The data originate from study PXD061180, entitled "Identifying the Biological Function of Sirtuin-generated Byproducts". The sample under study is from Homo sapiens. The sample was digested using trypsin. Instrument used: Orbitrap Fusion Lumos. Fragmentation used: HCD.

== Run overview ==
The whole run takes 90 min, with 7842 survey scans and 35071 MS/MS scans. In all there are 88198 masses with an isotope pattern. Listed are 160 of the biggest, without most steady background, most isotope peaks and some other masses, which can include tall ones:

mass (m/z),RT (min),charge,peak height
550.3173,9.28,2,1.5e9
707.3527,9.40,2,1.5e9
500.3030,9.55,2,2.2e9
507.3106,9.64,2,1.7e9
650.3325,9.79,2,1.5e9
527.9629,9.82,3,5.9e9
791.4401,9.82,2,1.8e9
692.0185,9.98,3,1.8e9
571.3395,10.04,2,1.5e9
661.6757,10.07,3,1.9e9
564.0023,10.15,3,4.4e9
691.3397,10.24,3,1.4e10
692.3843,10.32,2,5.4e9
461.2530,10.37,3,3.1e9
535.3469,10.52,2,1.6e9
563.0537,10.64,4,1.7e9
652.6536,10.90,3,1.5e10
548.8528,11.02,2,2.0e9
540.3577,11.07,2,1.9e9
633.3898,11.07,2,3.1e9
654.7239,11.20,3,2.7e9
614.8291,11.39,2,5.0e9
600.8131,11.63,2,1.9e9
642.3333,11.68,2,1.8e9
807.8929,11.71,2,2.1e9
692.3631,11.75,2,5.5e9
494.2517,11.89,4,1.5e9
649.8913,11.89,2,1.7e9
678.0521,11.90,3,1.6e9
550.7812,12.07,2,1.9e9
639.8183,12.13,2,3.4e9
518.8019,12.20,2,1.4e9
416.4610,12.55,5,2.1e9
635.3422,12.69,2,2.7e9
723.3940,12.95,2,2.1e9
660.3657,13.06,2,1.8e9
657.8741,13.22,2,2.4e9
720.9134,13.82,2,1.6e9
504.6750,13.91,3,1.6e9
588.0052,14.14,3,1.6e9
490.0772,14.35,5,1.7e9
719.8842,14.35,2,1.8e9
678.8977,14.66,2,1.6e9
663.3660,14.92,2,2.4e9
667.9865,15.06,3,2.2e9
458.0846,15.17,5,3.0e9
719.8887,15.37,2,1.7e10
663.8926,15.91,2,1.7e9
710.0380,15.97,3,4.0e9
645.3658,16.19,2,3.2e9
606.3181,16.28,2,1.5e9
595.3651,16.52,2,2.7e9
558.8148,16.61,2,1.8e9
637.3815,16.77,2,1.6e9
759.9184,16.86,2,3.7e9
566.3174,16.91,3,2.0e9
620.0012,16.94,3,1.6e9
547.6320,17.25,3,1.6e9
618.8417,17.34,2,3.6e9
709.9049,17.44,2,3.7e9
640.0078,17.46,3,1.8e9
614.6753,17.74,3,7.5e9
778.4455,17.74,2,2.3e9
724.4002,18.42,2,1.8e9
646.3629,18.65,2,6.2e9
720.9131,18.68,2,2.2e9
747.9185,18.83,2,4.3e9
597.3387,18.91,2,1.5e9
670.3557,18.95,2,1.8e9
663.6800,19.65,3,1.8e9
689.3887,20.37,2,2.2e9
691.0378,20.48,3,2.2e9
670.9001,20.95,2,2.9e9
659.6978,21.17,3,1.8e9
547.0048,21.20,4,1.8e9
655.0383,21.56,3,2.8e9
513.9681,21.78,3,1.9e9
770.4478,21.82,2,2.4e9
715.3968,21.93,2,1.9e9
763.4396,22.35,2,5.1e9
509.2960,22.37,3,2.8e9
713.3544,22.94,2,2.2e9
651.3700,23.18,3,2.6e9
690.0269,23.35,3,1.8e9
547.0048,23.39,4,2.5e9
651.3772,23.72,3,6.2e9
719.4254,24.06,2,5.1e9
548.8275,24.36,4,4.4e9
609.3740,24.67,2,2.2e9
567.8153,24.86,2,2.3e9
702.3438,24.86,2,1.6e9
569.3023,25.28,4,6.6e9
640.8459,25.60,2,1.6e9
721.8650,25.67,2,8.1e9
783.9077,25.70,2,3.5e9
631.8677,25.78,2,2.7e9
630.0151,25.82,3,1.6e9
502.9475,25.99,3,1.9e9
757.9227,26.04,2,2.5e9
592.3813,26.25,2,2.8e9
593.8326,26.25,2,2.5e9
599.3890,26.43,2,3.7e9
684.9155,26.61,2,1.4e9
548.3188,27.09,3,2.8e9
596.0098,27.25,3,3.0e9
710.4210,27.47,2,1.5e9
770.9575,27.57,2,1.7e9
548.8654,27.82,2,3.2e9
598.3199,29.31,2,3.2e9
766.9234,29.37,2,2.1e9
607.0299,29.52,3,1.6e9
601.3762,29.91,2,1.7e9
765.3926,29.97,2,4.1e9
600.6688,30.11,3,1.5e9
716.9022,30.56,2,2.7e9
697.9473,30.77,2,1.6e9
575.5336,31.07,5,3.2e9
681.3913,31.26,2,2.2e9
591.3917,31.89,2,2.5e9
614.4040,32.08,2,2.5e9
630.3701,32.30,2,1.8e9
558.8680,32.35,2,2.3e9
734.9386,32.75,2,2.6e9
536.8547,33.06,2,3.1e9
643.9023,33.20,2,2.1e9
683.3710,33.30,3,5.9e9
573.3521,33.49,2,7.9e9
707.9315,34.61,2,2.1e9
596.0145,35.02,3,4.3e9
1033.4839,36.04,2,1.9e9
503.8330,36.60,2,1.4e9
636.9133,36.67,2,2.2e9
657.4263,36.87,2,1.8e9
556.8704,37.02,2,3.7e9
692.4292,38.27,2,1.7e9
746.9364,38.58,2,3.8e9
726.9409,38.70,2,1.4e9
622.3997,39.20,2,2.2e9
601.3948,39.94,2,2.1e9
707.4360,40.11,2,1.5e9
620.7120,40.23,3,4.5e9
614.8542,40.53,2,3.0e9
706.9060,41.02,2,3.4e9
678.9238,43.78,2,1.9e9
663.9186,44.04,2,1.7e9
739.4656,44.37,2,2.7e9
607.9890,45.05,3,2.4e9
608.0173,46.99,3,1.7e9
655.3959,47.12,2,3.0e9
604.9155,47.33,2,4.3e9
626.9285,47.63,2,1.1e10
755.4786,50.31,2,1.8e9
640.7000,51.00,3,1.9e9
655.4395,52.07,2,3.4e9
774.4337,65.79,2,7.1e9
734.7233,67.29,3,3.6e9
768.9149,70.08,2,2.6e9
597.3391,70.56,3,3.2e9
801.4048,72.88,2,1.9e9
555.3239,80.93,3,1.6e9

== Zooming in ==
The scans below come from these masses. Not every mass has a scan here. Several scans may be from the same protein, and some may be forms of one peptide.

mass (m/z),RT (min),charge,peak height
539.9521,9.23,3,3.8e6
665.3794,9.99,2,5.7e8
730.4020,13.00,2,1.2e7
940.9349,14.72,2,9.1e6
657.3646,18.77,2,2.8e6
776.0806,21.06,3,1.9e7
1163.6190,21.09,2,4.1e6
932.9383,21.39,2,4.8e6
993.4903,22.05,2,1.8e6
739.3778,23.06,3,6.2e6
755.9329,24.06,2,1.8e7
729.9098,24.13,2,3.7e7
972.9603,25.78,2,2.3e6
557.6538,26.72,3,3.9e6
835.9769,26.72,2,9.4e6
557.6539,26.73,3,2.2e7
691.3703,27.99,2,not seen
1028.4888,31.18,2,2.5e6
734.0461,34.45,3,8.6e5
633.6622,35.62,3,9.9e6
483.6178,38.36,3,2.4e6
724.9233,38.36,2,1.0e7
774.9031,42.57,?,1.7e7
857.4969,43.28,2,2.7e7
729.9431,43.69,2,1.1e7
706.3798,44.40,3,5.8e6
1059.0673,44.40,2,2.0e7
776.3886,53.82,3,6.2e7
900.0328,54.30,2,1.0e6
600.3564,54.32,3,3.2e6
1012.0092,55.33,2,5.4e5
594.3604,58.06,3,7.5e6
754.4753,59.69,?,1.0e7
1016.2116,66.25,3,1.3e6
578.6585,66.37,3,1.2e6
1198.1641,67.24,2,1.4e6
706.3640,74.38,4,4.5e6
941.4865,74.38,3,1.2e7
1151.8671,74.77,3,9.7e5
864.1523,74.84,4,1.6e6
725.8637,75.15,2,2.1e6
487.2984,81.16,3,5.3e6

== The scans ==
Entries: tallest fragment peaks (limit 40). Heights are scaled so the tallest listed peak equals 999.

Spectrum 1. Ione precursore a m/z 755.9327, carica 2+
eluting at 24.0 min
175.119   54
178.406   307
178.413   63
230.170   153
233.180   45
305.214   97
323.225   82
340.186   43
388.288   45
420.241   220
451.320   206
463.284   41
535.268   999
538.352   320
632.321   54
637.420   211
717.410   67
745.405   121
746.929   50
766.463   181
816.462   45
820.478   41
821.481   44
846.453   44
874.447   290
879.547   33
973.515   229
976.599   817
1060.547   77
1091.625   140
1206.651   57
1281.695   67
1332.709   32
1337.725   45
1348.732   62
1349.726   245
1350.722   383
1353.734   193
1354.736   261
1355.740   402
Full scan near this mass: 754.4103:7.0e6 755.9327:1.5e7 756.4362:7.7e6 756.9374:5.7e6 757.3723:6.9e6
Matched peaks:
451.320 → y1 +K(tmtpro)
538.352 → y2 +S
637.420 → y3 +V
766.463 → y4 +E
879.547 → y5 +I
976.599 → y6 +P
1091.625 → y7 +D
420.241 → b1 +(tmtpro)-D
535.268 → b2 +D
632.321 → b3 +P
745.405 → b4 +I
874.447 → b5 +E
973.515 → b6 +V
1060.547 → b7 +S
717.410 → a4
846.453 → a5
746.929 → precursor-H2O 2+
340.186 → internal-PIE
305.214 → cleaved tag
First choice: (tmtpro)-DDPIEVSK(tmtpro)
Estimated probability: 0.99

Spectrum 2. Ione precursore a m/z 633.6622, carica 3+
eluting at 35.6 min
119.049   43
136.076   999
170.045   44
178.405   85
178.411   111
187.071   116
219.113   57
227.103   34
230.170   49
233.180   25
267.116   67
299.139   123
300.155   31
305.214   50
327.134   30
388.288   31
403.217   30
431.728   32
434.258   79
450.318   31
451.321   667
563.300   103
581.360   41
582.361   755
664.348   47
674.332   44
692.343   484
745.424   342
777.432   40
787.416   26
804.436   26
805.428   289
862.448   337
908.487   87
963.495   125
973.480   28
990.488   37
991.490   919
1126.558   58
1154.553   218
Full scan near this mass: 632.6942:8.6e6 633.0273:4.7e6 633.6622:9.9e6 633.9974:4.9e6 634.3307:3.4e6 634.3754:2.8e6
Matched peaks:
451.321 → y1 +K(tmtpro)
582.361 → y2 +M
745.424 → y3 +Y
908.487 → y4 +Y
403.217 → y7 3+ +LGE
434.258 → b1 +(tmtpro)-E
563.300 → b2 +E
692.343 → b3 +E
805.428 → b4 +L
862.448 → b5 +G
991.490 → b6 +E
1154.553 → b7 +Y
674.332 → b3-H2O
787.416 → b4-H2O
973.480 → b6-H2O
664.348 → a3
777.432 → a4
963.495 → a6
1126.558 → a7
187.071 → internal-GE
299.139 → internal-YY-CO
300.155 → internal-ELG
327.134 → internal-YY
136.076 → Imm-Y
305.214 → cleaved tag
First choice: (tmtpro)-EEELGEYYMK(tmtpro)
Estimated probability: 0.99

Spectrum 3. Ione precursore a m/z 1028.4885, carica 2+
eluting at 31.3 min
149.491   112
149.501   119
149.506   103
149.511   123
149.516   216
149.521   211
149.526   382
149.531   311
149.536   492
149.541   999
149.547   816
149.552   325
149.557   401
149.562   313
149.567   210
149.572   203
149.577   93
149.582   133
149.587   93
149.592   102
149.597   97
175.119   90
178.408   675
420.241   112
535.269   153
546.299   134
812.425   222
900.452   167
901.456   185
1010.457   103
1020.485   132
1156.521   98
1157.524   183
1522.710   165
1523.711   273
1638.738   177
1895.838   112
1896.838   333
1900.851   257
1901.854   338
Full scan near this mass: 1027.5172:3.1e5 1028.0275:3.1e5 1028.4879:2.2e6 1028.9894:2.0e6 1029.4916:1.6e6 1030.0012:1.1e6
Matched peaks:
175.119 → y1 +R
546.299 → y6
900.452 → y9 +PQE
420.241 → b1 +(tmtpro)-D
535.269 → b2 +D
1156.521 → b8
901.456 → y9 iso1
First choice: (tmtpro)-DDSSGGWFPQEGGGISR
Estimated probability: 0.90

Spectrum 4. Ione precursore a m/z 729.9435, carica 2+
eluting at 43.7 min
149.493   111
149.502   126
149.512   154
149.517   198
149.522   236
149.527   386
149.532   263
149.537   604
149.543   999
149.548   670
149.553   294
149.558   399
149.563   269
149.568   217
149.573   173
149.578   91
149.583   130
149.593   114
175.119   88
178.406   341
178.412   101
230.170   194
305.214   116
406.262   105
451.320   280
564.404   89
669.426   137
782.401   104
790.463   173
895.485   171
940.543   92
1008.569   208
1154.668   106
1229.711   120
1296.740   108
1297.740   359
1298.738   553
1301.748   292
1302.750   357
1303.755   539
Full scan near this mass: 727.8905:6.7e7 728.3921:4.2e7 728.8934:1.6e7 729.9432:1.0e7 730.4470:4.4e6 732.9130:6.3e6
Matched peaks:
451.320 → y1 +K(tmtpro)
669.426 → y3 +FA
940.543 → y6 +GVD
406.262 → b1 +(tmtpro)-T
790.463 → b5
1008.569 → b7 +FA
305.214 → cleaved tag
First choice: (tmtpro)-TIGVDFAK(tmtpro)
Estimated probability: 0.90

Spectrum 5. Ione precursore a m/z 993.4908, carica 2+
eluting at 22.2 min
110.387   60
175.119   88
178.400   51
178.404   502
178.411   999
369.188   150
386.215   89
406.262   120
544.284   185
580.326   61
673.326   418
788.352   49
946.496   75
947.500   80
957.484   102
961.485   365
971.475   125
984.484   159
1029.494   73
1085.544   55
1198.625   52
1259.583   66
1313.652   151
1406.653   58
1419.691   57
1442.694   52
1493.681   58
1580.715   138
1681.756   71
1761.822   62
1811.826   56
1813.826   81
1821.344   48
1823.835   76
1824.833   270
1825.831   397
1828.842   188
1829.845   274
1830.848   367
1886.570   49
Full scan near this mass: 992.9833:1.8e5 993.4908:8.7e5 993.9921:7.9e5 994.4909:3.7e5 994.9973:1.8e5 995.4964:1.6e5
Matched peaks:
175.119 → y1 +R
386.215 → y3 +PN
544.284 → y5 +GT
673.326 → y6 +E
788.352 → y7 +D
1029.494 → y9 +QL
1259.583 → y11 +TE
1406.653 → y12 +F
1493.681 → y13 +S
1580.715 → y14 +S
406.262 → b1 +(tmtpro)-T
580.326 → b3 +SS
957.484 → b6 +FTE
1085.544 → b7 +Q
1198.625 → b8 +L
1313.652 → b9 +D
1442.694 → b10 +E
369.188 → y3-NH3
984.484 → precursor-H2O 2+
First choice: (tmtpro)-TSSFTEQLDEGTPNR
Estimated probability: 0.99

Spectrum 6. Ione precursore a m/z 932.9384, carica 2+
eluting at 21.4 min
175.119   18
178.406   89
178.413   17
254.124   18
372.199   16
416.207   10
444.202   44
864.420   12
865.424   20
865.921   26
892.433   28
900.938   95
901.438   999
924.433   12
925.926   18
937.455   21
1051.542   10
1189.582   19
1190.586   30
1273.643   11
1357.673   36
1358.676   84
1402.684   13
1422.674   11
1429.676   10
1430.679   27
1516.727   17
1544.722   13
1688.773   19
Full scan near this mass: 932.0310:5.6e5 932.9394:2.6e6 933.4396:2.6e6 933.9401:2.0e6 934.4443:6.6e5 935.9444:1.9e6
Matched peaks:
175.119 → y1 +R
444.202 → b3 +(ac)-MNR
937.455 → b8
1429.676 → b12
372.199 → y3-CH4SO
864.420 → y7-CH4SO
1189.582 → y10-CH4SO
1357.673 → y12-CH4SO
416.207 → a3
900.938 → precursor-CH4SO 2+
924.433 → precursor-NH3 2+
First choice: (ac)-MNRPAPVEISYENM(ox)R
Estimated probability: 0.90

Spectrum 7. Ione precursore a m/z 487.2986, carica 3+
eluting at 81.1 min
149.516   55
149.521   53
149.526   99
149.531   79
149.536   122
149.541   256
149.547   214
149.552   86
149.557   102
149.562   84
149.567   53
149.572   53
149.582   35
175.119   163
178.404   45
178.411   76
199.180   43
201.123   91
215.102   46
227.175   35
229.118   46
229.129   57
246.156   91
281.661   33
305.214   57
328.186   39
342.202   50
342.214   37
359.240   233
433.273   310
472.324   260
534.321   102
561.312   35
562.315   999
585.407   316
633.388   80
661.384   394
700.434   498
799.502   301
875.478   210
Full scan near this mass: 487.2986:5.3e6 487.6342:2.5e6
Matched peaks:
175.119 → y1 +R
246.156 → y2 +A
359.240 → y3 +L
472.324 → y4 +L
585.407 → y5 +L
700.434 → y6 +D
799.502 → y7 +V
433.273 → b1 +(tmtpro)-Q
562.315 → b2 +E
661.384 → b3 +V
875.478 → b5 +VD
229.129 → y2-NH3
342.214 → y3-NH3
534.321 → a2
633.388 → a3
199.180 → internal-LL-CO
201.123 → internal-EV-CO
215.102 → internal-VD
227.175 → internal-LL
229.118 → internal-EV
328.186 → internal-EVV
342.202 → internal-DLL
305.214 → cleaved tag
First choice: (tmtpro)-QEVVDLLLAR
Estimated probability: 0.99

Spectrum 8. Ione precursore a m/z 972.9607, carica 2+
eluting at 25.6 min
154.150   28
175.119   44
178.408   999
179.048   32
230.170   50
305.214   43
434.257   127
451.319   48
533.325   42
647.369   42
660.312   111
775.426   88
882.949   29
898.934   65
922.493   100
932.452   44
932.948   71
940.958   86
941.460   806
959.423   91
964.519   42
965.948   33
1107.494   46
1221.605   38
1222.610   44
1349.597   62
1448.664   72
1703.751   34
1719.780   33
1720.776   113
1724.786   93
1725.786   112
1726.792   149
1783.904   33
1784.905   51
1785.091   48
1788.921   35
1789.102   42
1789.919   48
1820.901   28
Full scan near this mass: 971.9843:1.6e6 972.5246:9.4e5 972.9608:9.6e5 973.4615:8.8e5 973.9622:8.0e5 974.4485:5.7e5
Matched peaks:
175.119 → y1 +R
434.257 → b1 +(tmtpro)-E
533.325 → b2 +V
647.369 → b3 +N
775.426 → b4 +Q
922.493 → b5 +F
1221.605 → b8 +PSD
660.312 → y5-CH4SO
959.423 → y8-CH4SO
940.958 → precursor-CH4SO 2+
305.214 → cleaved tag
1222.610 → b8 iso1
First choice: (tmtpro)-EVNQFPSDIEC(cam)M(ox)R
Estimated probability: 0.90

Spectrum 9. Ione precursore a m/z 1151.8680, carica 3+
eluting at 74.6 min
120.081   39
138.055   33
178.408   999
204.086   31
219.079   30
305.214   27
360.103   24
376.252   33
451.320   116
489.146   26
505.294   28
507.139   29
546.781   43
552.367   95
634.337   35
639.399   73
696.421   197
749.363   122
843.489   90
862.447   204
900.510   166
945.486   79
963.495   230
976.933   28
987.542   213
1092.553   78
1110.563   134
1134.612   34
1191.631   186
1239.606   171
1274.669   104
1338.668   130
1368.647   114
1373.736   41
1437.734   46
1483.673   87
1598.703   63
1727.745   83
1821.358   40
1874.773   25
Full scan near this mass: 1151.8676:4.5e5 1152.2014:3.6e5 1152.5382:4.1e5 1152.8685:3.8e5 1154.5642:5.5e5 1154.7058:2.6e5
Matched peaks:
451.320 → y1 +K(tmtpro)
552.367 → y2 +T
639.399 → y3 +S
696.421 → y4 +G
843.489 → y5 +F
900.510 → y6 +G
987.542 → y7 +S
1134.612 → y8 +F
1191.631 → y9 +G
1338.668 → y10 +M(ox)
1437.734 → y11 +V
376.252 → b1 +(tmtpro)-A
505.294 → b2 +E
634.337 → b3 +E
749.363 → b4 +D
862.447 → b5 +L
963.495 → b6 +T
1110.563 → b7 +F
1239.606 → b8 +E
1368.647 → b9 +E
1483.673 → b10 +D
1598.703 → b11 +D
1727.745 → b12 +E
1874.773 → b13 +M(ox)
1274.669 → y10-CH4SO
1373.736 → y11-CH4SO
945.486 → b6-H2O
1092.553 → b7-H2O
219.079 → internal-M(ox)A
360.103 → internal-EDD
489.146 → internal-EEDD
507.139 → internal-DDEM(ox)
120.081 → Imm-F
305.214 → cleaved tag
First choice: (tmtpro)-AEEDLTFEEDDEM(ox)AAVM(ox)GFSGFGSTK(tmtpro)
Estimated probability: 0.99

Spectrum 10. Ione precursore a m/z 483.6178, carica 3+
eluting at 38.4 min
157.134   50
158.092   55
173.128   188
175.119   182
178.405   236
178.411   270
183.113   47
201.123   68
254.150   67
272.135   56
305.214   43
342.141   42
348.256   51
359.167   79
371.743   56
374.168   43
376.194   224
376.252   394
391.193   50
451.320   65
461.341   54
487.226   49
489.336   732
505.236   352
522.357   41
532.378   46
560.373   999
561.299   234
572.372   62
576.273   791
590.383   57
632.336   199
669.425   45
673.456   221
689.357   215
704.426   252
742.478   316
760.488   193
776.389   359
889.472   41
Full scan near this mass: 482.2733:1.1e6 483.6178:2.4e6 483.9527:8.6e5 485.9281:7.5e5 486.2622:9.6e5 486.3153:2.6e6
Matched peaks:
175.119 → y1 +R
376.194 → y3 +SN
505.236 → y4 +E
576.273 → y5 +A
689.357 → y6 +L
776.389 → y7 +S
889.472 → y8 +L
376.252 → b1 +(tmtpro)-A
489.336 → b2 +I
560.373 → b3 +A
673.456 → b4 +L
760.488 → b5 +S
158.092 → y1-NH3
272.135 → y2-NH3
359.167 → y3-NH3
487.226 → y4-H2O
742.478 → b5-H2O
348.256 → a1
461.341 → a2
532.378 → a3
173.128 → internal-LS-CO
183.113 → internal-LS-H2O
201.123 → internal-LS
305.214 → cleaved tag
First choice: (tmtpro)-AIALSLAESNR
Estimated probability: 0.99

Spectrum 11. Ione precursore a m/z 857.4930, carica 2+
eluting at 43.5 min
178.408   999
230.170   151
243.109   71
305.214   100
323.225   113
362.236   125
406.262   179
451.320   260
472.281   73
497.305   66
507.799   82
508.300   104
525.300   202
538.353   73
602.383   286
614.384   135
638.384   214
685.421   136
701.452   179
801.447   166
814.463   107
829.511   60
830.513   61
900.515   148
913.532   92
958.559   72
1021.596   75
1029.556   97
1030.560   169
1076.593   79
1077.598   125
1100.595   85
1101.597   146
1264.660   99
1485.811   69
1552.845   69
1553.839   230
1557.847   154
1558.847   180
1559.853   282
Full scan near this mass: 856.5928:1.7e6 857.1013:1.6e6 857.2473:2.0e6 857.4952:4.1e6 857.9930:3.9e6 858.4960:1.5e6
Matched peaks:
451.320 → y1 +K(tmtpro)
614.384 → y2 +Y
685.421 → y3 +A
814.463 → y4 +E
913.532 → y5 +V
1076.593 → y6 +Y
362.236 → b1 +(tmtpro)-G
525.300 → b2 +Y
638.384 → b3 +I
801.447 → b4 +Y
900.515 → b5 +V
1029.556 → b6 +E
1100.595 → b7 +A
497.305 → a2
305.214 → cleaved tag
First choice: (tmtpro)-GYIYVEAYK(tmtpro)
Estimated probability: 0.99

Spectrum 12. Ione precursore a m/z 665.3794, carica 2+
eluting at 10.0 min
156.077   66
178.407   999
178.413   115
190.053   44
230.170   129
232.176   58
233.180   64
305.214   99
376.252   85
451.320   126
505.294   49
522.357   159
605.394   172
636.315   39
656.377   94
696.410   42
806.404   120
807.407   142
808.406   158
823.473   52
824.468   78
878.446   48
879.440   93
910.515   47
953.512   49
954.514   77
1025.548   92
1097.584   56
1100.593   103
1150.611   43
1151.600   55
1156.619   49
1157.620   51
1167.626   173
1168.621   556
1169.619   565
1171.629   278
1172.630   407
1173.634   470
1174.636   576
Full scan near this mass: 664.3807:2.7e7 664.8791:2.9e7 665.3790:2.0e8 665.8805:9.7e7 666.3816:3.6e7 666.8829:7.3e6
Matched peaks:
451.320 → y1 +K(tmtpro)
522.357 → y2 +A
636.315 → b3 +(tmtpro)-SDE
808.406 → b5 +TA
879.440 → b6 +A
656.377 → precursor-H2O 2+
305.214 → cleaved tag
First choice: (tmtpro)-SDETAAK(tmtpro)
Estimated probability: 0.90

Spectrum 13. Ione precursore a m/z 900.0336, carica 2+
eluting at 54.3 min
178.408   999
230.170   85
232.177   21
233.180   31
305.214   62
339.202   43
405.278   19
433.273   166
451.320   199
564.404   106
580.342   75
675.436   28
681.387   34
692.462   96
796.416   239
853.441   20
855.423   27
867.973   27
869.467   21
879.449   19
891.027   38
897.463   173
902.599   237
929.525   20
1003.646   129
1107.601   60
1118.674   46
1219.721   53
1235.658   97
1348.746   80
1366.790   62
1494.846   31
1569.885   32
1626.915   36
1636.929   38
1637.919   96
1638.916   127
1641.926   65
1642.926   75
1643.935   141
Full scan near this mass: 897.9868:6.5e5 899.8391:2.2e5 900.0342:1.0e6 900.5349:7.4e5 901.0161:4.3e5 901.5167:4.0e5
Matched peaks:
451.320 → y1 +K(tmtpro)
564.404 → y2 +I
692.462 → y3 +Q
902.599 → y5 +PL
1003.646 → y6 +T
1118.674 → y7 +D
1219.721 → y8 +T
1366.790 → y9 +F
433.273 → b1 +(tmtpro)-Q
580.342 → b2 +F
681.387 → b3 +T
796.416 → b4 +D
897.463 → b5 +T
1107.601 → b7 +PL
1235.658 → b8 +Q
1348.746 → b9 +I
675.436 → y3-NH3
879.449 → b5-H2O
405.278 → a1
869.467 → a5
891.027 → precursor-H2O 2+
339.202 → internal-PLQ
305.214 → cleaved tag
First choice: (tmtpro)-QFTDTPLQIK(tmtpro)
Estimated probability: 0.99

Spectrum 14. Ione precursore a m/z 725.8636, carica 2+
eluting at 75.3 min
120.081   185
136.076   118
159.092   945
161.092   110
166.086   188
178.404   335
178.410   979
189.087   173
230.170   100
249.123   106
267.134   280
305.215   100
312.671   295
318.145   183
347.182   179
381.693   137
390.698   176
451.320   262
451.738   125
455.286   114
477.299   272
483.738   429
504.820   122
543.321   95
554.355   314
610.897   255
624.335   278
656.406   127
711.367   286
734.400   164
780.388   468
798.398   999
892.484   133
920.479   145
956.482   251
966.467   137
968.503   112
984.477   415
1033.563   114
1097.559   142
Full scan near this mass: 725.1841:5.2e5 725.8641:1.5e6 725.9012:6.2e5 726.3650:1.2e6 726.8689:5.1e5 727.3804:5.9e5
Matched peaks:
166.086 → y1 +F
267.134 → y2 +T
477.299 → b2 +(tmtpro)-TA
624.335 → b3 +M(ox)
711.367 → b4 +S
798.398 → b5 +S
984.477 → b6 +W
1097.559 → b7 +L
249.123 → y2-H2O
734.400 → b5-CH4SO
780.388 → b5-H2O
920.479 → b6-CH4SO
966.467 → b6-H2O
1033.563 → b7-CH4SO
956.482 → a6
161.092 → internal-ST-CO
189.087 → internal-ST
120.081 → Imm-F
159.092 → Imm-W
305.215 → cleaved tag
First choice: (tmtpro)-TAM(ox)SSWLSTF
Estimated probability: 0.99

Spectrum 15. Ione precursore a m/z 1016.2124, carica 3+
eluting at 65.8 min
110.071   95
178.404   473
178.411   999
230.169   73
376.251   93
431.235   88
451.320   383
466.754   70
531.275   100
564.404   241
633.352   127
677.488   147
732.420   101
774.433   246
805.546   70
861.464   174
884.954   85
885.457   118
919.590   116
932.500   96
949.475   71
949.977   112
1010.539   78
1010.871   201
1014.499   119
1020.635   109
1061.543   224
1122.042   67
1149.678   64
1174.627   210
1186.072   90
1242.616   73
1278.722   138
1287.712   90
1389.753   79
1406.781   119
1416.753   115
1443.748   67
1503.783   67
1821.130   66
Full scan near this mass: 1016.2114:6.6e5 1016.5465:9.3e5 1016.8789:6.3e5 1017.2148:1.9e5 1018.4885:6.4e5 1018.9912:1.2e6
Matched peaks:
451.320 → y1 +K(tmtpro)
564.404 → y2 +L
677.488 → y3 +L
805.546 → y4 +Q
919.590 → y5 +N
1020.635 → y6 +T
1149.678 → y7 +E
1278.722 → y8 +E
1406.781 → y9 +Q
376.251 → b1 +(tmtpro)-A
633.352 → b3 +QE
732.420 → b4 +V
861.464 → b5 +E
932.500 → b6 +A
1061.543 → b7 +E
1174.627 → b8 +L
1287.712 → b9 +L
1416.753 → b10 +E
1503.783 → b11 +S
884.954 → b13 2+ +HQ
949.475 → b14 2+ +E
1389.753 → y9-NH3
1010.539 → precursor-NH3 3+
110.071 → Imm-H
885.457 → b13 2+ iso1
949.977 → b14 2+ iso1
1010.871 → precursor-NH3 3+ iso1
First choice: (tmtpro)-AQEVEAELLESHQEETNQLLK(tmtpro)
Estimated probability: 0.99

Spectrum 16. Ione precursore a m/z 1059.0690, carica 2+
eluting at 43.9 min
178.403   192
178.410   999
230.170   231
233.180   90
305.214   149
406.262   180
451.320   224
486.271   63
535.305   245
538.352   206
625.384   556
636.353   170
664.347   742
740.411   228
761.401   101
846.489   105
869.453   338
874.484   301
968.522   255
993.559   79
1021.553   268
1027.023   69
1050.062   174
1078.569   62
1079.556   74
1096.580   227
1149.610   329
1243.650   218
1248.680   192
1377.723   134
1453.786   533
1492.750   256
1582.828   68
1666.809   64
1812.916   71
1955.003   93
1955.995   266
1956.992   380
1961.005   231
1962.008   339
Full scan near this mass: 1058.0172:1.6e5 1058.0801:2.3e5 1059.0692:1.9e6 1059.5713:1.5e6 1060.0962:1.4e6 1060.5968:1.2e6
Matched peaks:
451.320 → y1 +K(tmtpro)
538.352 → y2 +S
625.384 → y3 +S
740.411 → y4 +D
869.453 → y5 +E
968.522 → y6 +V
1096.580 → y7 +Q
1243.650 → y8 +F
1453.786 → y10 +PL
1582.828 → y11 +E
406.262 → b1 +(tmtpro)-T
535.305 → b2 +E
664.347 → b3 +E
761.401 → b4 +P
874.484 → b5 +L
1021.553 → b6 +F
1149.610 → b7 +Q
1248.680 → b8 +V
1377.723 → b9 +E
1492.750 → b10 +D
1666.809 → b12 +SS
1078.569 → y7-H2O
1079.556 → y7-NH3
636.353 → a3
846.489 → a5
993.559 → a6
1050.062 → precursor-H2O 2+
486.271 → internal-PLFQ
305.214 → cleaved tag
First choice: (tmtpro)-TEEPLFQVEDSSK(tmtpro)
Estimated probability: 0.99

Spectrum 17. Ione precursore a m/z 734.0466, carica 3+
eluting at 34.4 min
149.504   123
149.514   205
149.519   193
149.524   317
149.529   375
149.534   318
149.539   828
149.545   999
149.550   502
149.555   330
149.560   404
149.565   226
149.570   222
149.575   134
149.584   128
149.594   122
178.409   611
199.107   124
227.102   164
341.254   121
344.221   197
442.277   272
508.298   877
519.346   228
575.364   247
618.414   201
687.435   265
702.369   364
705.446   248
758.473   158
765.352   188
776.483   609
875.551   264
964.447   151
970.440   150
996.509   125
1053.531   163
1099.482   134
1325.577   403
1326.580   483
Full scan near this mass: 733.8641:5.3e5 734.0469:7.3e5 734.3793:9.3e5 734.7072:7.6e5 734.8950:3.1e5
Matched peaks:
508.298 → y4
970.440 → y8
1099.482 → y9 +E
1325.577 → y11 +PE
519.346 → b2 +(tmtpro)-TL
618.414 → b3 +V
705.446 → b4 +S
776.483 → b5 +A
875.551 → b6 +V
687.435 → b4-H2O
758.473 → b5-H2O
1326.580 → y11 iso1
First choice: (tmtpro)-TLVSAVPEESEMDPHVR
Estimated probability: 0.99

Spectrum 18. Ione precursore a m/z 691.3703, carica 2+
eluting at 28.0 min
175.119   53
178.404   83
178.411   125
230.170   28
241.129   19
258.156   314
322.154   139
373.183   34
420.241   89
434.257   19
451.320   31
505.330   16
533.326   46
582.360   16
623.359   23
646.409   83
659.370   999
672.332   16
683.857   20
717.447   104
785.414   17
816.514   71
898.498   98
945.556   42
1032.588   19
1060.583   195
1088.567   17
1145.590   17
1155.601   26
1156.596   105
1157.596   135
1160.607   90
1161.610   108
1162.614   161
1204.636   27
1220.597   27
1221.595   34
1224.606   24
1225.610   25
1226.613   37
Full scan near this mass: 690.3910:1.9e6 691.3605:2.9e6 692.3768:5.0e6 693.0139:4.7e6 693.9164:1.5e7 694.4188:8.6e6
Matched peaks:
175.119 → y1 +R
322.154 → y2 +M(ox)
420.241 → b1 +(tmtpro)-D
533.326 → b2 +I
646.409 → b3 +L
717.447 → b4 +A
816.514 → b5 +V
945.556 → b6 +E
1060.583 → b7 +D
258.156 → y2-CH4SO
373.183 → y3-CH4SO
672.332 → y6-CH4SO
785.414 → y7-CH4SO
898.498 → y8-CH4SO
505.330 → a2
1032.588 → a7
659.370 → precursor-CH4SO 2+
First choice: (tmtpro)-DILAVEDM(ox)R
Estimated probability: 0.99

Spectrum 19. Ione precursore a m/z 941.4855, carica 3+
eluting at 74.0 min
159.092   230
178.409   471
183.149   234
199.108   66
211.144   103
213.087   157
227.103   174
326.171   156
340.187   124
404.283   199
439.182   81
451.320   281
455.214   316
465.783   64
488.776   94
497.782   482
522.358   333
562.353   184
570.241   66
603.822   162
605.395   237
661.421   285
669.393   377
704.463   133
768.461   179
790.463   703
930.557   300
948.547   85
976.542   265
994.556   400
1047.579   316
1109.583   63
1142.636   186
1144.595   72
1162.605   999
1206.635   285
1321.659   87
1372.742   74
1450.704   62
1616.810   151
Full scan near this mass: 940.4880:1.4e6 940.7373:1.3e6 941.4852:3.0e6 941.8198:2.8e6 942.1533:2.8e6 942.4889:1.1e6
Matched peaks:
451.320 → y1 +K(tmtpro)
522.358 → y2 +A
669.393 → y3 +M(ox)
768.461 → y4 +V
994.556 → y6 +PE
497.782 → y6 2+
1109.583 → y7 +D
1206.635 → y8 +P
603.822 → y8 2+
1321.659 → y9 +D
1450.704 → y10 +E
404.283 → b1 +(tmtpro)-V
562.353 → b3 +GT
661.421 → b4 +V
790.463 → b5 +E
976.542 → b6 +W
1047.579 → b7 +A
1162.605 → b8 +D
1372.742 → b10 +PI
1616.810 → b12 +ED
605.395 → y3-CH4SO
704.463 → y4-CH4SO
930.557 → y6-CH4SO
465.783 → y6-CH4SO 2+
488.776 → y6-H2O 2+
1142.636 → y8-CH4SO
1144.595 → b8-H2O
948.547 → a6
183.149 → internal-PI-CO
199.108 → internal-PE-CO
211.144 → internal-PI
213.087 → internal-DP
227.103 → internal-PE
326.171 → internal-DPI
340.187 → internal-PIE
439.182 → internal-PDPE
455.214 → internal-DPIE
159.092 → Imm-W
First choice: (tmtpro)-VGTVEWADPIEDPDPEVM(ox)AK(tmtpro)
Estimated probability: 0.99

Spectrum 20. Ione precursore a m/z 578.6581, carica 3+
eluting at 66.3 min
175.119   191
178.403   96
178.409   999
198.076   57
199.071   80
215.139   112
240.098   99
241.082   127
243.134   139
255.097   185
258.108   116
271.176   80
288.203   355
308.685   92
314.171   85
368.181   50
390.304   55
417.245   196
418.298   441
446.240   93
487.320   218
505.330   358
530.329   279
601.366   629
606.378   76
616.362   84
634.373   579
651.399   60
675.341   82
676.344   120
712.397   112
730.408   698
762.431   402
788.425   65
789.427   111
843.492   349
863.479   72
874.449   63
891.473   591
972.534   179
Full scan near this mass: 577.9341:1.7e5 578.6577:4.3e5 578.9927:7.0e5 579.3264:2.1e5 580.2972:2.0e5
Matched peaks:
175.119 → y1 +R
288.203 → y2 +L
417.245 → y3 +E
530.329 → y4 +L
601.366 → y5 +A
730.408 → y6 +E
843.492 → y7 +L
972.534 → y8 +E
418.298 → b1 +(tmtpro)-L
505.330 → b2 +S
634.373 → b3 +E
762.431 → b4 +Q
891.473 → b5 +E
271.176 → y2-NH3
712.397 → y6-H2O
487.320 → b2-H2O
616.362 → b3-H2O
874.449 → b5-NH3
390.304 → a1
606.378 → a3
863.479 → a5
215.139 → internal-EL-CO
240.098 → internal-EQ-H2O
243.134 → internal-EL
258.108 → internal-EQ
314.171 → internal-LEA
First choice: (tmtpro)-LSEQELEALELR
Estimated probability: 0.99

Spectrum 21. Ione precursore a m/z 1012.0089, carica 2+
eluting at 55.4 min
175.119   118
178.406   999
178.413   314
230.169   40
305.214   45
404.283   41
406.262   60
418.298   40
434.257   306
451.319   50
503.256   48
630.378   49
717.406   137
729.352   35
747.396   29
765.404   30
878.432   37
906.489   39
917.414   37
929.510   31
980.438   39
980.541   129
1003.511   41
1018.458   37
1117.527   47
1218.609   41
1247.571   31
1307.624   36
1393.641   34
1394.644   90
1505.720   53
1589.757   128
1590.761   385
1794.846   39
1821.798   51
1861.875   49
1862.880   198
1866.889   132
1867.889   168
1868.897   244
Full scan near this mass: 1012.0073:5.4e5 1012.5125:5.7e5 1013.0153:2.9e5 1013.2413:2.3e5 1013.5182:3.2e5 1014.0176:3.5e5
Matched peaks:
175.119 → y1 +R
503.256 → y4 +NVD
729.352 → y6 +PE
917.414 → y8 +GM
1018.458 → y9 +T
1117.527 → y10 +V
1393.641 → y12 +FE
1589.757 → y14 +PV
434.257 → b1 +(tmtpro)-E
630.378 → b3 +PV
906.489 → b5 +FE
406.262 → a1
305.214 → cleaved tag
First choice: (tmtpro)-EPVFEVTGMPENVDR
Estimated probability: 0.99

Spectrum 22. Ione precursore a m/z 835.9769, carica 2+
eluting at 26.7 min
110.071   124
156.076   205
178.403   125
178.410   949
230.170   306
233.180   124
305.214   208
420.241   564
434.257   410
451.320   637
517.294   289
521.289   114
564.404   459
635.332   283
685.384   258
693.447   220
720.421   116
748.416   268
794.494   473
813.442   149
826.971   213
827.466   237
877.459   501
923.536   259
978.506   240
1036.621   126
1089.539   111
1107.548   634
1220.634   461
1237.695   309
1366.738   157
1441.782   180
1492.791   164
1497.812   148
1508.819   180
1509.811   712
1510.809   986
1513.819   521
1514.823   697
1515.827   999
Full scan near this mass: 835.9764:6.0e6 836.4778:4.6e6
Matched peaks:
451.320 → y1 +K(tmtpro)
564.404 → y2 +L
693.447 → y3 +E
794.494 → y4 +T
923.536 → y5 +E
1036.621 → y6 +L
1237.695 → y8 +SN
434.257 → b1 +(tmtpro)-E
521.289 → b2 +S
635.332 → b3 +N
748.416 → b4 +L
877.459 → b5 +E
978.506 → b6 +T
1107.548 → b7 +E
1220.634 → b8 +L
1089.539 → b7-H2O
720.421 → a4
826.971 → precursor-H2O 2+
827.466 → precursor-NH3 2+
305.214 → cleaved tag
First choice: (tmtpro)-ESNLETELK(tmtpro)
Estimated probability: 0.99

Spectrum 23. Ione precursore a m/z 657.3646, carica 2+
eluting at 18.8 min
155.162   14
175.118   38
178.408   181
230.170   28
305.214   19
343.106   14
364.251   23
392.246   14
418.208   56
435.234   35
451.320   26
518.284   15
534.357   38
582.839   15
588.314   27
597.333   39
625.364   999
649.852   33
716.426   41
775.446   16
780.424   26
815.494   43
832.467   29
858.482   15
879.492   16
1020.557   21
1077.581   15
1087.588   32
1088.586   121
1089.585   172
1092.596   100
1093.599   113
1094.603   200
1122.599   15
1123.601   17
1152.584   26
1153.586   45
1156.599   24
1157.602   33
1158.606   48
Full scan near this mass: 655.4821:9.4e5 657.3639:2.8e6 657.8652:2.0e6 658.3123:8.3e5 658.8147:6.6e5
Matched peaks:
175.118 → y1 +R
435.234 → y3 +PY
775.446 → y6 +IQV
392.246 → b1 +(tmtpro)-S
780.424 → b4 +M(ox)IQ
879.492 → b5 +V
418.208 → y3-NH3
858.482 → y7-CH4SO
716.426 → b4-CH4SO
815.494 → b5-CH4SO
364.251 → a1
625.364 → precursor-CH4SO 2+
305.214 → cleaved tag
First choice: (tmtpro)-SM(ox)IQVPYR
Estimated probability: 0.90

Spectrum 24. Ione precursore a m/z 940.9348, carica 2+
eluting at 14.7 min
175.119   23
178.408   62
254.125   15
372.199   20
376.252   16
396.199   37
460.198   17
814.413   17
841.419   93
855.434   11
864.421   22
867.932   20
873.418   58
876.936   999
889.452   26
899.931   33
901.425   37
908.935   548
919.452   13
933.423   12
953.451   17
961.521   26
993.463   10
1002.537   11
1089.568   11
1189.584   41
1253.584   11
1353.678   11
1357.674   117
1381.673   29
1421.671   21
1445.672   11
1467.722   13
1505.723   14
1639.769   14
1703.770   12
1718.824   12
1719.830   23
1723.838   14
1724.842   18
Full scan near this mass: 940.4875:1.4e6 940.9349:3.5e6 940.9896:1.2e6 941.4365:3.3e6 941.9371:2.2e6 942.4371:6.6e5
Compared with scan 6, the neutral mass is about 15.99 Da heavier. The peaks in common include that scan's y1. Moved by the same mass: scan 6's b3 to 460.198, b8 to 953.451, b12 to 1445.672.
Matched peaks:
175.119 → y1 +R
1253.584 → y10
1421.671 → y12 +PA
460.198 → b3 +(ac)-M(ox)NR
953.451 → b8
1445.672 → b12
372.199 → y3-CH4SO
864.421 → y7-CH4SO
993.463 → y8-CH4SO
1189.584 → y10-CH4SO
1357.674 → y12-CH4SO
396.199 → b3-CH4SO
889.452 → b8-CH4SO
1002.537 → b9-CH4SO
1089.568 → b10-CH4SO
1381.673 → b12-CH4SO
908.935 → precursor-CH4SO 2+
First choice: (ac)-M(ox)NRPAPVEISYENM(ox)R
Estimated probability: 0.90

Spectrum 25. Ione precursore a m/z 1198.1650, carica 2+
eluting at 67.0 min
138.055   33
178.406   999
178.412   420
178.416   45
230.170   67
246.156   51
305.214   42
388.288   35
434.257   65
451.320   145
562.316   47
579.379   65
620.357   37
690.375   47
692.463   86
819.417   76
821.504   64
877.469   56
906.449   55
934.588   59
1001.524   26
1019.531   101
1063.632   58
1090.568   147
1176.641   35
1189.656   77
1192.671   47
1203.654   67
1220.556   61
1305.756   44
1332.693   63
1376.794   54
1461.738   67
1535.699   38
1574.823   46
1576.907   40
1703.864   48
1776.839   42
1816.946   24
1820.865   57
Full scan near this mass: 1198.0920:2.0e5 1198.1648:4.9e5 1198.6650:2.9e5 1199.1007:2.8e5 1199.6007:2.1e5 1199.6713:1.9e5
Matched peaks:
451.320 → y1 +K(tmtpro)
579.379 → y2 +Q
692.463 → y3 +L
821.504 → y4 +E
934.588 → y5 +L
1063.632 → y6 +E
1192.671 → y7 +E
1305.756 → y8 +L
1376.794 → y9 +A
1576.907 → y11 +SL
434.257 → b1 +(tmtpro)-E
562.316 → b2 +Q
690.375 → b3 +Q
819.417 → b4 +E
906.449 → b5 +S
1019.531 → b6 +L
1090.568 → b7 +A
1203.654 → b8 +L
1332.693 → b9 +E
1461.738 → b10 +E
1574.823 → b11 +L
1703.864 → b12 +E
1816.946 → b13 +L
1001.524 → b6-H2O
1189.656 → precursor-NH3 2+
305.214 → cleaved tag
First choice: (tmtpro)-EQQESLALEELELQK(tmtpro)
Estimated probability: 0.99

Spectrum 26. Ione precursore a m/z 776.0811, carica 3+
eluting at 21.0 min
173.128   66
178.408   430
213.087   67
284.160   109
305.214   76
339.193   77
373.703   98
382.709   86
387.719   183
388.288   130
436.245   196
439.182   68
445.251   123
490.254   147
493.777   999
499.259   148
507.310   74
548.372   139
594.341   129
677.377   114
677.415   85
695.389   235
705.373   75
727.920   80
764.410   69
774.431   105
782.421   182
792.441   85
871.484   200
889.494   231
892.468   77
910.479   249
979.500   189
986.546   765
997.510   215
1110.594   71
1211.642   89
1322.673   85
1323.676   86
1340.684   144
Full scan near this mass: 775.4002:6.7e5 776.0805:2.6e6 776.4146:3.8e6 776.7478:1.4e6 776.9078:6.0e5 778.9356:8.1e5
Matched peaks:
548.372 → y2 +K(tmtpro)P
677.415 → y3 +E
792.441 → y4 +D
889.494 → y5 +P
445.251 → y5 2+
986.546 → y6 +P
493.777 → y6 2+
507.310 → b2 +(tmtpro)-TT
594.341 → b3 +S
695.389 → b4 +T
782.421 → b5 +S
910.479 → b6 +Q
997.510 → b7 +S
1110.594 → b8 +L
1211.642 → b9 +T
1340.684 → b10 +E
774.431 → y4-H2O
387.719 → y4-H2O 2+
871.484 → y5-H2O
436.245 → y5-H2O 2+
677.377 → b4-H2O
764.410 → b5-H2O
892.468 → b6-H2O
979.500 → b7-H2O
1322.673 → b10-H2O
213.087 → internal-PD
439.182 → internal-EPPD
305.214 → cleaved tag
1323.676 → b10-H2O iso1
First choice: (tmtpro)-TTSTSQSLTEPPDEK(tmtpro)P
Estimated probability: 0.99

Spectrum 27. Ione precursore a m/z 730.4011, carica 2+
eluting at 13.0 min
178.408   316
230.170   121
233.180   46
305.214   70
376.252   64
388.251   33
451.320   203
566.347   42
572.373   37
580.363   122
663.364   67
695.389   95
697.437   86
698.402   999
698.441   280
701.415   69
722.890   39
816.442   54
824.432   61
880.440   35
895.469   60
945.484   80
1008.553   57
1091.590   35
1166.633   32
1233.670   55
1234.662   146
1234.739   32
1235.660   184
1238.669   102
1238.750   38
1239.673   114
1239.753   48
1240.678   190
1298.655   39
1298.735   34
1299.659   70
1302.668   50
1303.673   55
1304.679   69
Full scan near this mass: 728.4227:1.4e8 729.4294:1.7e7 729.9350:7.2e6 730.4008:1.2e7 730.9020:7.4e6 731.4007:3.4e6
Matched peaks:
451.320 → y1 +K(tmtpro)
566.347 → y2 +D
695.389 → y3 +E
824.432 → y4 +E
895.469 → y5 +A
1008.553 → y6 +L
572.373 → b3-CH4SO
701.415 → b4-CH4SO
945.484 → b6-CH4SO
698.402 → precursor-CH4SO 2+
305.214 → cleaved tag
First choice: (tmtpro)-M(ox)LAEEDK(tmtpro)
Estimated probability: 0.90

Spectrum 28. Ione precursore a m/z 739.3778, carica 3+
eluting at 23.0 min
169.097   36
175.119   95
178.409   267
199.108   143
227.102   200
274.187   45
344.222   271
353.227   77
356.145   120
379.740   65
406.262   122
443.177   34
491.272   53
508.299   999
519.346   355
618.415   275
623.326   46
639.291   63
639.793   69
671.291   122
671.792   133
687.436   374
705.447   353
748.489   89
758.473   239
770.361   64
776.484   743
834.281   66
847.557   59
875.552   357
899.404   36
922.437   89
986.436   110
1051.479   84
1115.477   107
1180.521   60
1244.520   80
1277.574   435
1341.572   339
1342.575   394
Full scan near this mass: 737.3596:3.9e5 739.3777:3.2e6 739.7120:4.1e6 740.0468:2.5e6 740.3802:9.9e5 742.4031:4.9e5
Relative to scan 17, the neutral mass is about 15.99 Da heavier. Shared peaks include that scan's b2, b3, b4, b5, b6 and y4. Moved by the same mass: scan 17's y8 to 986.436, y9 to 1115.477, y11 to 1341.572.
Matched peaks:
175.119 → y1 +R
274.187 → y2 +V
508.299 → y4 +PH
623.326 → y5 +D
770.361 → y6 +M(ox)
899.404 → y7 +E
986.436 → y8 +S
1115.477 → y9 +E
1244.520 → y10 +E
1341.572 → y11 +P
671.291 → y11 2+
406.262 → b1 +(tmtpro)-T
519.346 → b2 +L
618.415 → b3 +V
705.447 → b4 +S
776.484 → b5 +A
875.552 → b6 +V
491.272 → y4-NH3
922.437 → y8-CH4SO
1051.479 → y9-CH4SO
1180.521 → y10-CH4SO
1277.574 → y11-CH4SO
639.291 → y11-CH4SO 2+
687.436 → b4-H2O
758.473 → b5-H2O
748.489 → a5
847.557 → a6
199.108 → internal-PE-CO
227.102 → internal-PE
356.145 → internal-PEE
443.177 → internal-PEES
639.793 → y11-CH4SO 2+ iso1
671.792 → y11 2+ iso1
1342.575 → y11 iso1
First choice: (tmtpro)-TLVSAVPEESEM(ox)DPHVR
Estimated probability: 0.99

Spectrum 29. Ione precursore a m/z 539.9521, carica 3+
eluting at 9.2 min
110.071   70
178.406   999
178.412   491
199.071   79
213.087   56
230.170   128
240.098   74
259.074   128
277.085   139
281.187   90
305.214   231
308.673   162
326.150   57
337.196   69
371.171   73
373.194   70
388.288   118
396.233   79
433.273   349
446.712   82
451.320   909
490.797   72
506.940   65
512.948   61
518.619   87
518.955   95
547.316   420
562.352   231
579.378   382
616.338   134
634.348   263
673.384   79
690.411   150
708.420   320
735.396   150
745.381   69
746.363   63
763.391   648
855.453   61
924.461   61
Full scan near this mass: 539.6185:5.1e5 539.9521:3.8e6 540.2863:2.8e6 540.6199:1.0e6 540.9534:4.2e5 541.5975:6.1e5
Matched peaks:
451.320 → y1 +K(tmtpro)
579.378 → y2 +Q
708.420 → y3 +E
855.453 → y4 +M(ox)
433.273 → b1 +(tmtpro)-Q
547.316 → b2 +N
634.348 → b3 +S
763.391 → b4 +E
562.352 → y2-NH3
690.411 → y3-H2O
616.338 → b3-H2O
745.381 → b4-H2O
746.363 → b4-NH3
735.396 → a4
518.619 → precursor-CH4SO 3+
259.074 → internal-EM(ox)-H2O
277.085 → internal-EM(ox)
305.214 → cleaved tag
518.955 → precursor-CH4SO 3+ iso1
First choice: (tmtpro)-QNSEM(ox)EQK(tmtpro)
Estimated probability: 0.99

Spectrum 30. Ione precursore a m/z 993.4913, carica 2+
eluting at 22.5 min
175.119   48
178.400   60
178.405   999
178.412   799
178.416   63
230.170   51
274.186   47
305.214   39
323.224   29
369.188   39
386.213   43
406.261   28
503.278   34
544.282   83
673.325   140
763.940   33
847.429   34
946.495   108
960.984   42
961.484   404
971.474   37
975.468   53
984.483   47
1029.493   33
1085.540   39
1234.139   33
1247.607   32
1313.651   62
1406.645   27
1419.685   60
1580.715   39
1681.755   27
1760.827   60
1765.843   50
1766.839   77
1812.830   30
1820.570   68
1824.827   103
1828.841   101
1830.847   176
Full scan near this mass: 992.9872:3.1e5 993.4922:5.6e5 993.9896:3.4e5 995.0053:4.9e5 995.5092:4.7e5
Same precursor as scan 5 and at about the same time. The peaks in common include scan 5's b9, y1, y3, y5, y6, y9, y12 and y14.
Matched peaks:
175.119 → y1 +R
386.213 → y3 +PN
544.282 → y5 +GT
673.325 → y6 +E
1029.493 → y9 +QLD
1406.645 → y12 +FTE
1580.715 → y14 +SS
406.261 → b1 +(tmtpro)-T
1085.540 → b7
1313.651 → b9 +LD
369.188 → y3-NH3
984.483 → precursor-H2O 2+
305.214 → cleaved tag
First choice: (tmtpro)-TSSFTEQLDEGTPNR
Estimated probability: 0.90

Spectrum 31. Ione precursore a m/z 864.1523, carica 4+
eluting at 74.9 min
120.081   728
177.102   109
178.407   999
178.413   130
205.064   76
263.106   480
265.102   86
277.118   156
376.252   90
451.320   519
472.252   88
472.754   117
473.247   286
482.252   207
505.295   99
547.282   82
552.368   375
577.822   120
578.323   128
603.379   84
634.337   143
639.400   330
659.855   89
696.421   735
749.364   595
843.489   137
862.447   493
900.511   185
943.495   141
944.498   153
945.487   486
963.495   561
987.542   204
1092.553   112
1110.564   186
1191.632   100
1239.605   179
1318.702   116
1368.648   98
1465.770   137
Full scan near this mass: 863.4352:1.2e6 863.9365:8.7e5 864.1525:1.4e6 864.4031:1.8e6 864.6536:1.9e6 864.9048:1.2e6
The same neutral mass as scan 9, in a different charge state and at about the same time. The peaks in common include that scan's y1, y2, y3, y4, y5, y6, y7 and y9.
Matched peaks:
451.320 → y1 +K(tmtpro)
552.368 → y2 +T
639.400 → y3 +S
696.421 → y4 +G
843.489 → y5 +F
900.511 → y6 +G
987.542 → y7 +S
1191.632 → y9 +GF
376.252 → b1 +(tmtpro)-A
505.295 → b2 +E
634.337 → b3 +E
749.364 → b4 +D
862.447 → b5 +L
963.495 → b6 +T
1110.564 → b7 +F
1239.605 → b8 +E
1368.648 → b9 +E
945.487 → b6-H2O
1092.553 → b7-H2O
205.064 → internal-M(ox)G
277.118 → internal-FE
120.081 → Imm-F
First choice: (tmtpro)-AEEDLTFEEDDEM(ox)AAVM(ox)GFSGFGSTK(tmtpro)
Estimated probability: 0.99

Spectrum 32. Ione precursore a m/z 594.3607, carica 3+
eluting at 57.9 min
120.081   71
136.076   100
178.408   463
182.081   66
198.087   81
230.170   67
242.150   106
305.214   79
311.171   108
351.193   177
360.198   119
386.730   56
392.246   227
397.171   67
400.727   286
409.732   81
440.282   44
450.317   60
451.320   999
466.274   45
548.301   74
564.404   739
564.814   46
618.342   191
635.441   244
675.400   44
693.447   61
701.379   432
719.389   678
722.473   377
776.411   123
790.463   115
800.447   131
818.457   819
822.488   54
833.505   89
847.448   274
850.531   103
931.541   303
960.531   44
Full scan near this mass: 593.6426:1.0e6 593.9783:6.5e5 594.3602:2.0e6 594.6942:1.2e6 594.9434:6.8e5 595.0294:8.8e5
Matched peaks:
451.320 → y1 +K(tmtpro)
564.404 → y2 +I
635.441 → y3 +A
722.473 → y4 +S
850.531 → y5 +Q
392.246 → b1 +(tmtpro)-S
618.342 → b3 +PE
719.389 → b4 +T
818.457 → b5 +V
931.541 → b6 +L
833.505 → y5-NH3
701.379 → b4-H2O
800.447 → b5-H2O
790.463 → a5
242.150 → internal-LQ
305.214 → cleaved tag
First choice: (tmtpro)-SPETVLQSAIK(tmtpro)
Estimated probability: 0.99

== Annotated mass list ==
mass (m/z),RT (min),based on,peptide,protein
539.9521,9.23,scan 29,(tmtpro)-QNSEM(ox)EQK(tmtpro),GOLGA4
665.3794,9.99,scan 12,(tmtpro)-SDETAAK(tmtpro),HSPB1
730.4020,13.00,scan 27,(tmtpro)-M(ox)LAEEDK(tmtpro),GOLGA4
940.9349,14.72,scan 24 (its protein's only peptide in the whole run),(ac)-M(ox)NRPAPVEISYENM(ox)R,PTP4A2 (rests on one peptide)
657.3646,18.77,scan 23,(tmtpro)-SM(ox)IQVPYR,USP25
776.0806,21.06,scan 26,(tmtpro)-TTSTSQSLTEPPDEK(tmtpro)P,AVL9
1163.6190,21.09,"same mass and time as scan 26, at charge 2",(tmtpro)-TTSTSQSLTEPPDEK(tmtpro)P,AVL9
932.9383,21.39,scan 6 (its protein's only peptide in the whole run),(ac)-MNRPAPVEISYENM(ox)R,PTP4A2 (rests on one peptide)
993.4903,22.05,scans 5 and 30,(tmtpro)-TSSFTEQLDEGTPNR,GOLGA4
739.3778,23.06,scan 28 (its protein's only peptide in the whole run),(tmtpro)-TLVSAVPEESEM(ox)DPHVR,DOCK7 (rests on one peptide)
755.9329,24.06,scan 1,(tmtpro)-DDPIEVSK(tmtpro),NUP133
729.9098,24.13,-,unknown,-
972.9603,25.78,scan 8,(tmtpro)-EVNQFPSDIEC(cam)M(ox)R,ANKHD1
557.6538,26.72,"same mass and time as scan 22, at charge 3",(tmtpro)-ESNLETELK(tmtpro),GOLGA4
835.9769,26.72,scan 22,(tmtpro)-ESNLETELK(tmtpro),GOLGA4
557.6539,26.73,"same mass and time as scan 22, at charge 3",(tmtpro)-ESNLETELK(tmtpro),GOLGA4
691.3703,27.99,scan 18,(tmtpro)-DILAVEDM(ox)R,USP25
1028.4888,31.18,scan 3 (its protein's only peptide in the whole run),(tmtpro)-DDSSGGWFPQEGGGISR,SPRED2 (rests on one peptide)
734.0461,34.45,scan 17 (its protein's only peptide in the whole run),(tmtpro)-TLVSAVPEESEMDPHVR,DOCK7 (rests on one peptide)
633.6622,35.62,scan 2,(tmtpro)-EEELGEYYMK(tmtpro),SUPT5H
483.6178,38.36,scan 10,(tmtpro)-AIALSLAESNR,USP25
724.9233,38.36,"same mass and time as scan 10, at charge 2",(tmtpro)-AIALSLAESNR,USP25
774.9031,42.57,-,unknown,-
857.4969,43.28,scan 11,(tmtpro)-GYIYVEAYK(tmtpro),SUPT5H
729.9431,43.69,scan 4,(tmtpro)-TIGVDFAK(tmtpro),RBM5
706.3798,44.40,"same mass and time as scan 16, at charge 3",(tmtpro)-TEEPLFQVEDSSK(tmtpro),AVL9
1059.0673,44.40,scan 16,(tmtpro)-TEEPLFQVEDSSK(tmtpro),AVL9
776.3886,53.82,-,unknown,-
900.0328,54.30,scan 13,(tmtpro)-QFTDTPLQIK(tmtpro),SUPT5H
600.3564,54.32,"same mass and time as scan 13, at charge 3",(tmtpro)-QFTDTPLQIK(tmtpro),SUPT5H
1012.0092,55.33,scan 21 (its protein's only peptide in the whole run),(tmtpro)-EPVFEVTGMPENVDR,MEX3C (or a close relative) (rests on one peptide)
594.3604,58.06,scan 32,(tmtpro)-SPETVLQSAIK(tmtpro),USP25
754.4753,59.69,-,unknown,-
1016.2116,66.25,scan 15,(tmtpro)-AQEVEAELLESHQEETNQLLK(tmtpro),GOLGA4
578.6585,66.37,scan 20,(tmtpro)-LSEQELEALELR,RBM5
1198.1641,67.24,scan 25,(tmtpro)-EQQESLALEELELQK(tmtpro),GOLGA4
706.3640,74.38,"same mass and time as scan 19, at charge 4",(tmtpro)-VGTVEWADPIEDPDPEVM(ox)AK(tmtpro),SYNCRIP
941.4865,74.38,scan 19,(tmtpro)-VGTVEWADPIEDPDPEVM(ox)AK(tmtpro),SYNCRIP
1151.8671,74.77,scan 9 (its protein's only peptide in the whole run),(tmtpro)-AEEDLTFEEDDEM(ox)AAVM(ox)GFSGFGSTK(tmtpro),ZMAT2 (rests on one peptide)
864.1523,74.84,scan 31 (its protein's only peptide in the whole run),(tmtpro)-AEEDLTFEEDDEM(ox)AAVM(ox)GFSGFGSTK(tmtpro),ZMAT2 (rests on one peptide)
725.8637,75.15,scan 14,(tmtpro)-TAM(ox)SSWLSTF,AVL9
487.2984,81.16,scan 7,(tmtpro)-QEVVDLLLAR,ANKHD1

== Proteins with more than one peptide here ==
- Scans 2, 11 and 13: 3 peptides of Transcription elongation factor SPT5 (SUPT5H, O00267). These scans cover residues 134-143, 204-213 and 223-231 of its 1087 residues.
- Scans 4 and 20: 2 peptides of RNA-binding protein 5 (RBM5, P52756). These scans cover residues 307-314 and 684-695 of its 815 residues.
- Scans 5, 15, 22, 25, 27, 29 and 30: 6 peptides of Golgin subfamily A member 4 (GOLGA4, Q13439). These scans cover residues 39-53, 530-544, 873-880, 1162-1168, 1513-1521 and 2023-2043 of its 2230 residues.
- Scans 7 and 8: 2 peptides of Ankyrin repeat and KH domain-containing protein 1 (ANKHD1, Q8IWZ3). These scans cover residues 1135-1144 and 1380-1392 of its 2542 residues.
- Scans 10, 18, 23 and 32: 4 peptides of Ubiquitin carboxyl-terminal hydrolase 25 (USP25, Q9UHP3). These scans cover residues 105-115, 585-592, 772-782 and 978-986 of its 1055 residues.
- Scans 14, 16 and 26: 3 peptides of Late secretory pathway protein AVL9 homolog (AVL9, Q8NBF6). These scans cover residues 293-305 and 623-648 of its 648 residues.